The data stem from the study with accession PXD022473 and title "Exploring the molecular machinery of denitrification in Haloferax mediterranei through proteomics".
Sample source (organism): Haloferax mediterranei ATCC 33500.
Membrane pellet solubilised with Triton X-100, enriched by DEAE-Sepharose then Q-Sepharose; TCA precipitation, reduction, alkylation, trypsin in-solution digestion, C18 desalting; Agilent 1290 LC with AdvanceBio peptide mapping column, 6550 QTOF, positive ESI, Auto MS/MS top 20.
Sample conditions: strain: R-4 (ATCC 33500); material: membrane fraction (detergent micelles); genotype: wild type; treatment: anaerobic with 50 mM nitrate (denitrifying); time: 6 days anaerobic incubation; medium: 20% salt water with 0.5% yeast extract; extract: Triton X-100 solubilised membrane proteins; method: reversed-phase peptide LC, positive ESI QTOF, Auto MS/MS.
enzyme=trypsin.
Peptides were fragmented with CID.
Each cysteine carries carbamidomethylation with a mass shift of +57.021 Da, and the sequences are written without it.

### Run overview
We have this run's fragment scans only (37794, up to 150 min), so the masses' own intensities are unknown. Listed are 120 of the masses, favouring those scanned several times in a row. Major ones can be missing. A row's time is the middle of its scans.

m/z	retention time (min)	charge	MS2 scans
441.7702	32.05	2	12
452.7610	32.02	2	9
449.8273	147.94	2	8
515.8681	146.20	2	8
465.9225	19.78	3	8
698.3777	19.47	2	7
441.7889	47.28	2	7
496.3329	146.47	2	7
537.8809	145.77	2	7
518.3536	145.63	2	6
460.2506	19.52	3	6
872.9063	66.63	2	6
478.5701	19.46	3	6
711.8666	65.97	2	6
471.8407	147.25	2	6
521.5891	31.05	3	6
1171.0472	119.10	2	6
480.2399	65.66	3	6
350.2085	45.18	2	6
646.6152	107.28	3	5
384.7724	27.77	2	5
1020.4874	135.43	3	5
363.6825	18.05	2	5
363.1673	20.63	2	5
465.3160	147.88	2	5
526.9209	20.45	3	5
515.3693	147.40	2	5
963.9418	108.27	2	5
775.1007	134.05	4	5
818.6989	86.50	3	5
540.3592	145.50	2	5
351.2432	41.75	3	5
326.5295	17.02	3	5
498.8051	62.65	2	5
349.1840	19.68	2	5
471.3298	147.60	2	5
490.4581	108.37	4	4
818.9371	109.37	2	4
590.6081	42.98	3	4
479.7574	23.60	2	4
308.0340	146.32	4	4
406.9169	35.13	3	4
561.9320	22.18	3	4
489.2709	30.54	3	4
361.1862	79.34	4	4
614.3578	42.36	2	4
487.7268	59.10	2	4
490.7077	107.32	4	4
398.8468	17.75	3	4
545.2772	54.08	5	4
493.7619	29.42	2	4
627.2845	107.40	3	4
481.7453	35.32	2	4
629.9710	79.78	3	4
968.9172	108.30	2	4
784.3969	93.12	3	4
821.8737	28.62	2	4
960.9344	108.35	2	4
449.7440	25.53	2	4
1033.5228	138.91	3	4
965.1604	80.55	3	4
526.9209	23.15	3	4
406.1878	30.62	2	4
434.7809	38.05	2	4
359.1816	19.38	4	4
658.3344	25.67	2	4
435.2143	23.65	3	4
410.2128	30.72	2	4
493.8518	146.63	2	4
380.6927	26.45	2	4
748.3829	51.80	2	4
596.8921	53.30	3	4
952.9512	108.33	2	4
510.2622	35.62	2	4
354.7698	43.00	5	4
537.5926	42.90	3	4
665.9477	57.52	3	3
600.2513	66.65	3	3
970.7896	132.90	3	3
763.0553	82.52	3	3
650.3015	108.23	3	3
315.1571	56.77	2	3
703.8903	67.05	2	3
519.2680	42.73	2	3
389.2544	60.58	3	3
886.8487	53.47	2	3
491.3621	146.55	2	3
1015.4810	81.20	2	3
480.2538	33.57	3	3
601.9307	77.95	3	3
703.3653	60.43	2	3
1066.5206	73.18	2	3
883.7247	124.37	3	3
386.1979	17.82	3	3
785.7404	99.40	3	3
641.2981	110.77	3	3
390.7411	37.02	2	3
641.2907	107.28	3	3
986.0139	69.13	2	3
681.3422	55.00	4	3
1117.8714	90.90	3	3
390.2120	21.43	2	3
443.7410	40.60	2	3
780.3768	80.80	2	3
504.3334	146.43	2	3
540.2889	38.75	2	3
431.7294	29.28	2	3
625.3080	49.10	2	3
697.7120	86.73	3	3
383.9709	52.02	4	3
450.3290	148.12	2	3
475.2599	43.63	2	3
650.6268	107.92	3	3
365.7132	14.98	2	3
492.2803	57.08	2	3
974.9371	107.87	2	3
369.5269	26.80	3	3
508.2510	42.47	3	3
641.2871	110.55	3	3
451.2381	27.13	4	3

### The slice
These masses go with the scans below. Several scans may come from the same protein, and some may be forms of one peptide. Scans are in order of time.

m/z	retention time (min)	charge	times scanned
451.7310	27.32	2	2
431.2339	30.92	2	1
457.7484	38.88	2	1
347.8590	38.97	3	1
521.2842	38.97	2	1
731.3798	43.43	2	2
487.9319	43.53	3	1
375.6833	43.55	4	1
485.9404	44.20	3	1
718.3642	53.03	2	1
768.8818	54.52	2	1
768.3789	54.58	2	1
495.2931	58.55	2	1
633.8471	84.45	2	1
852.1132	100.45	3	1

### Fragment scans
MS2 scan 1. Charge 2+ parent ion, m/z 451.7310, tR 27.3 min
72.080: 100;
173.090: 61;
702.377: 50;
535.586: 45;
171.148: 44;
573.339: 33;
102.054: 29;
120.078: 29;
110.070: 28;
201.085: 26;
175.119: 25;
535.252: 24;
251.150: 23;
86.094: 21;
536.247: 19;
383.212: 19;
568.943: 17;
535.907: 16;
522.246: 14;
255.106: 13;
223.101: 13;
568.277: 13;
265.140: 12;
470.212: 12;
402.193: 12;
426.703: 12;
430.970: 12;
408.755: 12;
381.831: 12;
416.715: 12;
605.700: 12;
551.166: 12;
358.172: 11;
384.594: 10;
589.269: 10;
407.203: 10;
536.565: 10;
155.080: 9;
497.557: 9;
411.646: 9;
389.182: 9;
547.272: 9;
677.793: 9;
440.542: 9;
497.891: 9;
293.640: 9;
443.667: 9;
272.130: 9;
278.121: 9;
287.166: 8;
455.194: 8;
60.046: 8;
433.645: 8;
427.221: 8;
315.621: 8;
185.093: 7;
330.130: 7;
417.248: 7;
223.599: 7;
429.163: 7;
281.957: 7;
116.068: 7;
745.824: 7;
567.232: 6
Ion assignments:
y1 +R: 175.119
y5: 573.339
y5 2+: 287.166
y6 +E: 702.377
b2 +AE: 201.085
b3 +E: 330.130
y7-H2O 2+: 407.203
a2: 173.090
imm L/I: 86.094
imm E: 102.054
First choice: AEEGDLIR - 0.85 or anything else - 0.15

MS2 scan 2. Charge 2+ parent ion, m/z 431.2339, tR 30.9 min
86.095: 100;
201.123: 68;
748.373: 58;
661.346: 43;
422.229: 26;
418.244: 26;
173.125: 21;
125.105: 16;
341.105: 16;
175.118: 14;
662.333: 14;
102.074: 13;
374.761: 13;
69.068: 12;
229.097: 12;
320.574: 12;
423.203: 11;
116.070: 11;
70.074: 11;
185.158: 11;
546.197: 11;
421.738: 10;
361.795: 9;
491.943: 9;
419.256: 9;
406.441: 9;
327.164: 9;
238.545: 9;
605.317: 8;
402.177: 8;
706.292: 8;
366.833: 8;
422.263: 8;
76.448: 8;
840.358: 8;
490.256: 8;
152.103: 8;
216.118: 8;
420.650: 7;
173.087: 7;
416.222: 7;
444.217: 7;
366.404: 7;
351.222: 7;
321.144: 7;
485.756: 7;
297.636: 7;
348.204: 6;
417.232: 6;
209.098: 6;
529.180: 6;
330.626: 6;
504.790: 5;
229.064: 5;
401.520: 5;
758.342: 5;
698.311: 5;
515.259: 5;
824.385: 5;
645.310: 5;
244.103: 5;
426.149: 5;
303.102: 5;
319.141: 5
Ion assignments:
y1 +R: 175.118
y4 +ATA: 418.244
y6 +GW: 661.346
y7 +S: 748.373
b2 +IS: 201.123
b4 +GW: 444.217
b5 +A: 515.259
precursor-H2O 2+: 422.229
internal-SGWA: 402.177
imm L/I: 86.095
First choice: ISGWATAR - 0.98

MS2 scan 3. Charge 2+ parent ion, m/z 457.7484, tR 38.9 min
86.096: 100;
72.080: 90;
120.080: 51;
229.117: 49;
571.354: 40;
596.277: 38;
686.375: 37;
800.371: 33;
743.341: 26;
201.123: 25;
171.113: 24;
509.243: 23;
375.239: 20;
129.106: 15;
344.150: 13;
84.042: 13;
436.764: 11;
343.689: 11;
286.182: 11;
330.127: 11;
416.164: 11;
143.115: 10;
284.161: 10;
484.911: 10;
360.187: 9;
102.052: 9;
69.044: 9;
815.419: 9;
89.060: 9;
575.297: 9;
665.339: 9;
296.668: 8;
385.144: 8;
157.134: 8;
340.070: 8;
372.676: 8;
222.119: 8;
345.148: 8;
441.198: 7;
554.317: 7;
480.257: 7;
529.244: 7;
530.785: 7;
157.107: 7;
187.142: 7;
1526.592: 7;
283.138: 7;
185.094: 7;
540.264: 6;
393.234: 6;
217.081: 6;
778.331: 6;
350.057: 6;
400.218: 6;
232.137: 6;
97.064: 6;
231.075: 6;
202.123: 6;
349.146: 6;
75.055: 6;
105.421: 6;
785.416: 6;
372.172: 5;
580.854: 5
Ion assignments:
y3 +SLR: 375.239
y5 +PV: 571.354
y5 2+: 286.182
y6 +D: 686.375
y6 2+: 343.689
y7 +E: 815.419
b2 +VE: 229.117
b3 +D: 344.150
b4 +P: 441.198
b5 +V: 540.264
y1-H2O: 157.107
a2: 201.123
internal-PVS: 284.161
imm V: 72.080
imm L/I: 86.096
First choice: VEDPVSLR - 0.98

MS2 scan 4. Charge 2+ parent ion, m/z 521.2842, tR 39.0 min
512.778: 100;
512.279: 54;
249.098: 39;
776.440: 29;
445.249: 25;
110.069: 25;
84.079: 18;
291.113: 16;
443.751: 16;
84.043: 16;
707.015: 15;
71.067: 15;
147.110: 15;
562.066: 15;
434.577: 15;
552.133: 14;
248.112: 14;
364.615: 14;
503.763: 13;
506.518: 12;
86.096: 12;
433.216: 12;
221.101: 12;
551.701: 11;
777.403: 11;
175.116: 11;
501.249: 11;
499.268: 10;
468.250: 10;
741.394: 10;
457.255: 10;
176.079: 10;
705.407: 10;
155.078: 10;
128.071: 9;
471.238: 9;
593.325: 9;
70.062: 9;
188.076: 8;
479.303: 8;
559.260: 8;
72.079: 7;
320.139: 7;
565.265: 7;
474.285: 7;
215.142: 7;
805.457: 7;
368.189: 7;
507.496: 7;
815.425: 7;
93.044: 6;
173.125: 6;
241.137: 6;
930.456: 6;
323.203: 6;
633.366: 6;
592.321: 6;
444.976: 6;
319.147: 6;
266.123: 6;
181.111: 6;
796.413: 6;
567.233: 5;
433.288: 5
Ion assignments:
y1 +R: 175.116
y4 +NVG: 445.249
y5 +F: 592.321
y6 +L: 705.407
y7 +A: 776.440
y8 2+ +H: 457.255
b2 +QH: 266.123
b2-H2O: 248.112
b2-NH3: 249.098
b3-H2O: 319.147
b3-NH3: 320.139
b4-NH3: 433.216
precursor-H2O 2+: 512.279
precursor-NH3 2+: 512.778
imm V: 72.079
imm Q-NH3: 84.043
imm L/I: 86.096
imm H: 110.069
First choice: QHALFNVGR - 0.99

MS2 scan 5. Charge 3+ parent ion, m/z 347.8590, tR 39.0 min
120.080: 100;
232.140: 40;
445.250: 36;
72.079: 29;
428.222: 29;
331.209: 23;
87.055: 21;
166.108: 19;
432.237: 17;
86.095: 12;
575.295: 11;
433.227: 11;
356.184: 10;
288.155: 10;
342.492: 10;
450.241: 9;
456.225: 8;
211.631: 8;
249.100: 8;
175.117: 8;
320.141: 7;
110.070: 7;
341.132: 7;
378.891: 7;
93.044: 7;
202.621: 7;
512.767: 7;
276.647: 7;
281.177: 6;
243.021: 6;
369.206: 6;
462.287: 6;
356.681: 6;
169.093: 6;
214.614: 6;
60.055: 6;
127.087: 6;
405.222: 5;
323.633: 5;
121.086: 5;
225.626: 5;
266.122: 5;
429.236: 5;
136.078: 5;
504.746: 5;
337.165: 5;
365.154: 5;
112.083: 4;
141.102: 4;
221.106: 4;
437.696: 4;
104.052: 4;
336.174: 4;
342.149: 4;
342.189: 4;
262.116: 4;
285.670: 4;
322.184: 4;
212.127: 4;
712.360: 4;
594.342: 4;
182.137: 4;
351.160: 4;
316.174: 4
Same neutral mass as scan 4, in a different charge state and at about the same time. Recurring here: that scan's b2, y1 and y4.
Ion assignments:
y1 +R: 175.117
y2 +G: 232.140
y3 +V: 331.209
y3 2+: 166.108
y4 +N: 445.250
b2 +QH: 266.122
b3 +A: 337.165
b4 +L: 450.241
b4 2+: 225.626
b6 2+ +FN: 356.184
y4-NH3: 428.222
y4-NH3 2+: 214.614
y5-NH3: 575.295
y5-NH3 2+: 288.155
b2-NH3: 249.100
b3-NH3: 320.141
b4-H2O: 432.237
b4-NH3: 433.227
internal-FN: 262.116
internal-HAL: 322.184
imm V: 72.079
imm L/I: 86.095
imm N: 87.055
imm H: 110.070
imm F: 120.080
First choice: QHALFNVGR - 0.99

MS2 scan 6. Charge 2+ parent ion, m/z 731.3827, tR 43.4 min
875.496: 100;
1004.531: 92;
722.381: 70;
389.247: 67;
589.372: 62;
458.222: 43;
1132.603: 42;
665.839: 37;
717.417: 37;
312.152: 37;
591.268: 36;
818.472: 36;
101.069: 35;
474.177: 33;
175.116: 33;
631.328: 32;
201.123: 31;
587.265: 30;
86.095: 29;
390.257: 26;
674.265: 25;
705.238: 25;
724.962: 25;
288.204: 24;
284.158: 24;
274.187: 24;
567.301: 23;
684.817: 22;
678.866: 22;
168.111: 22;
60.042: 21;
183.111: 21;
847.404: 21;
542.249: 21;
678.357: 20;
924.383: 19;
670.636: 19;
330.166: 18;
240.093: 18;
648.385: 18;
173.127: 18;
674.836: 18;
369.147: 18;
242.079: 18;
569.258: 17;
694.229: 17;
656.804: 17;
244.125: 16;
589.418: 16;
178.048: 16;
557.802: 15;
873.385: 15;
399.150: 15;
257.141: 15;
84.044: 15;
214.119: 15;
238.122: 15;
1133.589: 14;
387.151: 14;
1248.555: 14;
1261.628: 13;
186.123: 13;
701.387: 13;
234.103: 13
Ion assignments:
y1 +R: 175.116
y2 +L: 288.204
y3 +T: 389.247
y5 +SL: 589.372
y6 +Q: 717.417
y7 +T: 818.472
y8 +G: 875.496
y9 +E: 1004.531
y10 +Q: 1132.603
y11 +E: 1261.628
y11 2+: 631.328
y12 2+ +S: 674.836
b2 +LS: 201.123
b3 +E: 330.166
b4 +Q: 458.222
b5 +E: 587.265
b8 +GTQ: 873.385
y10-H2O 2+: 557.802
y12-H2O 2+: 665.839
b2-H2O: 183.111
b3-H2O: 312.152
b5-H2O: 569.258
a2: 173.127
precursor-H2O 2+: 722.381
internal-EQE: 387.151
imm E-H2O: 84.044
imm L/I: 86.095
imm Q: 101.069
First choice: LSEQEGTQSLTLR - 0.99

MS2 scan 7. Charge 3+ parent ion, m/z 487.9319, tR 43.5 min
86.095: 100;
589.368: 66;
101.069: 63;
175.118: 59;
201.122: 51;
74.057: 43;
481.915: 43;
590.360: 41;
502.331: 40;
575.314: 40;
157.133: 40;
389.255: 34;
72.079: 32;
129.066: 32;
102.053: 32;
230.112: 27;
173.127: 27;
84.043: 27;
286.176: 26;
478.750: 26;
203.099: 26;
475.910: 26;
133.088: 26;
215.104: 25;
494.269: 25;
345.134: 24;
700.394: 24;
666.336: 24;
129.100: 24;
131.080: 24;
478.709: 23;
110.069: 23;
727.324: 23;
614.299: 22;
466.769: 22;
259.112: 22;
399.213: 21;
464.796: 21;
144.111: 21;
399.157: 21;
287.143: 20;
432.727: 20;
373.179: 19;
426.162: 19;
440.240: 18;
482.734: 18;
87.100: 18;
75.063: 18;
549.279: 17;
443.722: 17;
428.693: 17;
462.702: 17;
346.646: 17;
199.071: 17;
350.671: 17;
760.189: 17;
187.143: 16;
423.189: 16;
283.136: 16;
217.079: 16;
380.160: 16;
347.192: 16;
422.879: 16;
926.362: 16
Same neutral mass as scan 6, at another charge and at about the same time. Shared peaks include that scan's b2, y1 and y5.
Ion assignments:
y1 +R: 175.118
y4 +LTL: 502.331
y5 +S: 589.368
b2 +LS: 201.122
y5-H2O 2+: 286.176
y6-NH3: 700.394
b7-H2O: 727.324
a2: 173.127
precursor-H2O 3+: 481.915
imm E-H2O: 84.043
imm L/I: 86.095
imm Q: 101.069
imm E: 102.053
First choice: LSEQEGTQSLTLR - 0.90

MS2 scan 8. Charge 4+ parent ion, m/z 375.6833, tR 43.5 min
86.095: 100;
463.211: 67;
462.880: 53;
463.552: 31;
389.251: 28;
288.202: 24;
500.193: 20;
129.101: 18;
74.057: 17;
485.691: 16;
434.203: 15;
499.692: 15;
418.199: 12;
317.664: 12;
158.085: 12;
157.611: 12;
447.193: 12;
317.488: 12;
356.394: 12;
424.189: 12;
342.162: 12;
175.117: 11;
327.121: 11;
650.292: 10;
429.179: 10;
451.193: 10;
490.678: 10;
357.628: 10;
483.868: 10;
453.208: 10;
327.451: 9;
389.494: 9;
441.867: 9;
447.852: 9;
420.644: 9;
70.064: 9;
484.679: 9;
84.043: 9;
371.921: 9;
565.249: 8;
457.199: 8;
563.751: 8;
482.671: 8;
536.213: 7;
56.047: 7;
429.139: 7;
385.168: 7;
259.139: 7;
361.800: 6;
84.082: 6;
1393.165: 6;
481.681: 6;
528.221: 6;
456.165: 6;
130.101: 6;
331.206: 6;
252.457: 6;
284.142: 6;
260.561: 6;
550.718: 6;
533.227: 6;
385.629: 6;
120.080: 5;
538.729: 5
Ion assignments:
y1 +R: 175.117
y2 +L: 288.202
y3 +T: 389.251
y11 2+: 650.292
imm E-H2O: 84.043
imm L/I: 86.095
First choice: LSEQEGTQSLTLR with a potassium ion in place of a proton (+37.956 Da); the site is not settled - 0.35 or anything else - 0.65

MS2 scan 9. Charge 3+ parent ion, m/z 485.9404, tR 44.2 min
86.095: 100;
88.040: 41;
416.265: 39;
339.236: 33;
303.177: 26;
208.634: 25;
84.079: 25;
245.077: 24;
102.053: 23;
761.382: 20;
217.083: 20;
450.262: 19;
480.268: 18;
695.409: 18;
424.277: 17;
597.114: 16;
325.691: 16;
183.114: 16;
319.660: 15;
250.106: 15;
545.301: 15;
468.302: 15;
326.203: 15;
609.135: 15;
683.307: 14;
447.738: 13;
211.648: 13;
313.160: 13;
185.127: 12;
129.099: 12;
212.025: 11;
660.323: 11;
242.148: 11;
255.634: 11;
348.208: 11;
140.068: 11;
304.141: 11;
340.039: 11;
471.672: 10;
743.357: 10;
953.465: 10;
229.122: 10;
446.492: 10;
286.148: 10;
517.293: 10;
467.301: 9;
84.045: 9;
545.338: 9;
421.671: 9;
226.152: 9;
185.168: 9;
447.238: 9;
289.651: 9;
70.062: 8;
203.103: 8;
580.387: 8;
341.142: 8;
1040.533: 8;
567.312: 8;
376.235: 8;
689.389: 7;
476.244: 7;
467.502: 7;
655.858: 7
Ion assignments:
y2 +QR: 303.177
y3 +L: 416.265
y3 2+: 208.634
y4 +E: 545.301
y5 +D: 660.323
y6 +T: 761.382
b2 +KP: 226.152
b3 +I: 339.236
b4 +Q: 467.301
b5 +I: 580.387
b6 +D: 695.409
b6 2+: 348.208
b9 +TDE: 1040.533
y2-NH3: 286.148
y6-H2O: 743.357
b4-NH3: 450.262
b8-H2O 2+: 447.238
b8-NH3 2+: 447.738
internal-DT: 217.083
internal-IQ: 242.148
internal-DE: 245.077
internal-PIQID: 567.312
imm P: 70.062
imm E-H2O: 84.045
imm L/I: 86.095
imm D: 88.040
imm E: 102.053
First choice: KPIQIDTDELQR - 0.90

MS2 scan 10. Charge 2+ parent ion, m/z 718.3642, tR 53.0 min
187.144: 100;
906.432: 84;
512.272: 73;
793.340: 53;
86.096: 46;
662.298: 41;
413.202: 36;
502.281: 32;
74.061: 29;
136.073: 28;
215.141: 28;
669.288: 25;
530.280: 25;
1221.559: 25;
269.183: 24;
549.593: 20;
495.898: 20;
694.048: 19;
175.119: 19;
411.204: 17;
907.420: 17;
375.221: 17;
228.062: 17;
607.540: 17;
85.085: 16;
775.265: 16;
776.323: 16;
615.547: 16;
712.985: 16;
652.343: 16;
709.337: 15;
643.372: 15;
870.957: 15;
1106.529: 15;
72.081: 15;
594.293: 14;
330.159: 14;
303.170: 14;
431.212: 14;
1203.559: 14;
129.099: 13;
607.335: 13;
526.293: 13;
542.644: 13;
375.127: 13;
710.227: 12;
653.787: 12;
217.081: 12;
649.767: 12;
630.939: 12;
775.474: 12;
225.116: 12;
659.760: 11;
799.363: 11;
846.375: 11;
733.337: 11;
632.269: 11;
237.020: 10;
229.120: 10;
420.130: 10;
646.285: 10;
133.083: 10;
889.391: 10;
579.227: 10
Ion assignments:
y1 +R: 175.119
y4 +QAQ: 502.281
y5 +C: 662.298
y6 +M: 793.340
y7 +L: 906.432
y9 +TV: 1106.529
y10 +D: 1221.559
b2 +TI: 215.141
b4 +DT: 431.212
b5 +V: 530.280
b6 +L: 643.372
y6-NH3: 776.323
y7-NH3: 889.391
y10-H2O: 1203.559
b4-H2O: 413.202
b5-H2O: 512.272
a1: 74.061
a2: 187.144
precursor-H2O 2+: 709.337
internal-DT: 217.081
internal-ID: 229.120
imm V: 72.081
imm L/I: 86.096
First choice: TIDTVLMCQAQR - 0.90

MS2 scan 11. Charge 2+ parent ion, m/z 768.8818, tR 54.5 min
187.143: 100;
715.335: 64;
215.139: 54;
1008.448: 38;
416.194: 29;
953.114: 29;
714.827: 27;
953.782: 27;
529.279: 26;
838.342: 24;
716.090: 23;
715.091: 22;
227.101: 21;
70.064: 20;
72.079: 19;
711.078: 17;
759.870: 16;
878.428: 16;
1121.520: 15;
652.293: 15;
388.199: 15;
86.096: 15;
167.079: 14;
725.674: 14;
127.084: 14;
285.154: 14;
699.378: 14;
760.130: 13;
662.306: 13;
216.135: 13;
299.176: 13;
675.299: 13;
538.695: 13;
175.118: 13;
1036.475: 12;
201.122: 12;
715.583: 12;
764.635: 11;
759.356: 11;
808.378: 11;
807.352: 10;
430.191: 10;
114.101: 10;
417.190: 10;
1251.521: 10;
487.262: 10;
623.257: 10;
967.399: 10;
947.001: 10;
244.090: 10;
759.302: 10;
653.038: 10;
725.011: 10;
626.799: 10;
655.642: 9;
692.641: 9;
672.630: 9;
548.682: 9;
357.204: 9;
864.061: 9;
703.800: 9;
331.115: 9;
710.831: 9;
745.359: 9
Ion assignments:
y1 +R: 175.118
y9: 1036.475
b2 +TL: 215.139
b7: 745.359
y12-H2O 2+: 652.293
a2: 187.143
precursor-H2O 2+: 759.356
precursor-NH3 2+: 759.870
imm V: 72.079
imm L/I: 86.096
First choice: TLGDINMETETGVR picked at isotope +1 - 0.35 or anything else - 0.65

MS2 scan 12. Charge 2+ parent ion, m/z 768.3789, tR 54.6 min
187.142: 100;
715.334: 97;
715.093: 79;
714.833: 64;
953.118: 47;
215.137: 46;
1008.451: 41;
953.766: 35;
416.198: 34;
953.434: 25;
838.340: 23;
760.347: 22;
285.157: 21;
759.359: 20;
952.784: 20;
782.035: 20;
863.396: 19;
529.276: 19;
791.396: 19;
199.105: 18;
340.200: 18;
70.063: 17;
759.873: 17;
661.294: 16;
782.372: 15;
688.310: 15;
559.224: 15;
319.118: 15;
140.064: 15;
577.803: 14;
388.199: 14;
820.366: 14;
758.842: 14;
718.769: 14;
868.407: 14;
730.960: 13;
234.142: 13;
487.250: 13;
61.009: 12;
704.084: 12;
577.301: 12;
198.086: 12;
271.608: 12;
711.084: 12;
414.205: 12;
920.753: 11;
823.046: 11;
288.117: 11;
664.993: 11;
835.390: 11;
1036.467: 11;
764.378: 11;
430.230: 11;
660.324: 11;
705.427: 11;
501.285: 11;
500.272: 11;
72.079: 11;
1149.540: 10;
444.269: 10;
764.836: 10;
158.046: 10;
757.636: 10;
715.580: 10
Ion assignments:
y7: 791.396
y9 +NM: 1036.467
y10 +I: 1149.540
y12 2+ +GD: 661.294
b2 +TL: 215.137
b5 +GDI: 500.272
a2: 187.142
precursor-H2O 2+: 759.359
precursor-NH3 2+: 759.873
imm V: 72.079
First choice: TLGDINMETETGVR - 0.90

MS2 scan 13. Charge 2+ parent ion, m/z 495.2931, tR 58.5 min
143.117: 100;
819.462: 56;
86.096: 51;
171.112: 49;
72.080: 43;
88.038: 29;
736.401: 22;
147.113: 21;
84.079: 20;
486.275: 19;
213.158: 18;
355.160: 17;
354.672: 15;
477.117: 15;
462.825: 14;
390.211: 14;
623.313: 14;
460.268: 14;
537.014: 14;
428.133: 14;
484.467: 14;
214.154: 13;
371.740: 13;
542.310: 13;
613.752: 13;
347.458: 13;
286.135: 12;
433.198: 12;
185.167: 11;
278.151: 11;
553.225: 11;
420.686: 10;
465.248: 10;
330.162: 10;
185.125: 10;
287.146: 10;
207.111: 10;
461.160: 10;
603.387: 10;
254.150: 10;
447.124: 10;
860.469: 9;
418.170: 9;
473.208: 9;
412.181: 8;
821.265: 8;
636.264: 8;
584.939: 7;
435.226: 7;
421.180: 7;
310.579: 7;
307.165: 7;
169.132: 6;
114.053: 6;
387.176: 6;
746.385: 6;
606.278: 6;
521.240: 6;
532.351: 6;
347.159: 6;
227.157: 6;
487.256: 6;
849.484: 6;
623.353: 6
Ion assignments:
y1 +K: 147.113
y2 +M: 278.151
y5 +IVL: 603.387
y7 +DT: 819.462
b2 +AV: 171.112
b3 +D: 286.135
a2: 143.117
precursor-H2O 2+: 486.275
internal-DTI: 330.162
imm V: 72.080
imm L/I: 86.096
imm D: 88.038
First choice: AVDTIVLMK - 0.98

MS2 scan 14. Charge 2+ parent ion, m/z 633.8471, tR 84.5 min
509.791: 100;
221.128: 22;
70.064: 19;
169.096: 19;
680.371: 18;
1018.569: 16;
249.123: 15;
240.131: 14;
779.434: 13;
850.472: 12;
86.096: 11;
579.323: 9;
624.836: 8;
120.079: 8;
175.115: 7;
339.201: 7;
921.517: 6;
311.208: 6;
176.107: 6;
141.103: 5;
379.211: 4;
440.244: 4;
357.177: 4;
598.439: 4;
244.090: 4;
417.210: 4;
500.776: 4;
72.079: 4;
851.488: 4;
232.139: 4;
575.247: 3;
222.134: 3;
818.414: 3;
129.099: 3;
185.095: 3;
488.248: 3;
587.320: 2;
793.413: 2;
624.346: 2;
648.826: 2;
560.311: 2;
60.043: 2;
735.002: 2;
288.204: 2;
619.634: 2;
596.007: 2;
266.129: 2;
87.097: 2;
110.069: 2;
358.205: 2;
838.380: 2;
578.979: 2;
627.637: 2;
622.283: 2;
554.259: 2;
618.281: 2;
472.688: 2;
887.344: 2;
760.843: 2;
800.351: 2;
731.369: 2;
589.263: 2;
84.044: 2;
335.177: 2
Ion assignments:
y2 +GR: 232.139
y3 +F: 379.211
y5 +SL: 579.323
y6 +T: 680.371
y7 +V: 779.434
y8 +A: 850.472
y9 +A: 921.517
y10 +P: 1018.569
y10 2+: 509.791
y11 2+ +T: 560.311
b2 +FT: 249.123
b4 +PA: 417.210
b5 +A: 488.248
b6 +V: 587.320
y10-H2O 2+: 500.776
a2: 221.128
precursor-H2O 2+: 624.836
internal-PA-CO: 141.103
internal-PA: 169.096
internal-PAAV: 339.201
imm P: 70.064
imm V: 72.079
imm L/I: 86.096
imm F: 120.079
First choice: FTPAAVTSLFGR - 0.99

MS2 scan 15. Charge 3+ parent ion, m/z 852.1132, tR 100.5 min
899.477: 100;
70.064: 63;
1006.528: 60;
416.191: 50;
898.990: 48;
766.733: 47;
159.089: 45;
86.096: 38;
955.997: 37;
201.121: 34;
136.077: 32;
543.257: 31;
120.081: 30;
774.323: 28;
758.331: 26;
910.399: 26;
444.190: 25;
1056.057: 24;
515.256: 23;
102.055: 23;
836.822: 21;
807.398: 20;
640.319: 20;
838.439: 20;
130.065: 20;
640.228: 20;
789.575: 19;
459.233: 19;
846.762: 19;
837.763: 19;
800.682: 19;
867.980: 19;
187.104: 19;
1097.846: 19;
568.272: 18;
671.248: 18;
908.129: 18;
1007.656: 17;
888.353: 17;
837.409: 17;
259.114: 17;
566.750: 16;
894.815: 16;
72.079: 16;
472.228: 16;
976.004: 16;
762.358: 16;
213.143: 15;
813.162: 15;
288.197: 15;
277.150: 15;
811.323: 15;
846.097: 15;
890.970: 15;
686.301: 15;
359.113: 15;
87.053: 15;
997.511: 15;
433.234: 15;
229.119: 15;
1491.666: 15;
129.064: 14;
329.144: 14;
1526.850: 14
Ion assignments:
y2 +LR: 288.197
y16 2+: 898.990
y17 2+ +N: 955.997
y18 2+ +T: 1006.528
y19 2+ +V: 1056.057
b2 +AG: 129.064
b4 +EW: 444.190
b5 +V: 543.257
y18-H2O 2+: 997.511
a4: 416.191
precursor-H2O 3+: 846.097
imm P: 70.064
imm V: 72.079
imm L/I: 86.096
imm E: 102.055
imm F: 120.081
imm W: 159.089
First choice: AGEWVTNPDFETTLHAGDVLLLR - 0.90

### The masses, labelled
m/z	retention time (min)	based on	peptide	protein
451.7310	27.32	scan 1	AEEGDLIR	aniA
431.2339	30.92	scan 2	ISGWATAR	Sulfite exporter TauE/SafE family protein (I3R349)
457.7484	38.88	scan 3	VEDPVSLR	pchB
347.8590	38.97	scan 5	QHALFNVGR	Sulfite exporter TauE/SafE family protein (I3R349)
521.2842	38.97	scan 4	QHALFNVGR	Sulfite exporter TauE/SafE family protein (I3R349)
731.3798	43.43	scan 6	LSEQEGTQSLTLR	Sulfite exporter TauE/SafE family protein (I3R349)
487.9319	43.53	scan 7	LSEQEGTQSLTLR	Sulfite exporter TauE/SafE family protein (I3R349)
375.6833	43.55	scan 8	LSEQEGTQSLTLR plus a potassium ion in place of a proton (+37.956 Da), site not determined (only a guess)	Sulfite exporter TauE/SafE family protein (I3R349), if the peptide is right
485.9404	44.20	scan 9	KPIQIDTDELQR	aniA
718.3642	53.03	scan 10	TIDTVLMCQAQR	aniA
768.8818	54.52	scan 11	TLGDINMETETGVR picked at isotope +1 (only a guess)	pchB, if the peptide is right
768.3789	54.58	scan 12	TLGDINMETETGVR	pchB
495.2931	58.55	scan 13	AVDTIVLMK	pchB
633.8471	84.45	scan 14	FTPAAVTSLFGR	Sulfite exporter TauE/SafE family protein (I3R349)
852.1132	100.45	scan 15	AGEWVTNPDFETTLHAGDVLLLR	pchB

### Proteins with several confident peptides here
- Scans 1, 9 and 10: 3 peptides of Copper-containing nitrite reductase (aniA, I3RA07). These scans cover residues 164-171, 349-360 and 397-408 of its 444 residues.
- Scans 2, 4, 5, 6, 7 and 14: 4 peptides of Sulfite exporter TauE/SafE family protein (HFX_0940, I3R349). These scans cover residues 46-58, 62-70 and 132-151 of its 264 residues. Scan 8 may belong here too.
- Scans 3, 12, 13 and 15: 4 peptides of Potassium channel protein (pchB, I3R1Q8). These scans cover residues 137-150, 157-179, 213-221 and 271-278 of its 402 residues. Scan 11 may belong here too.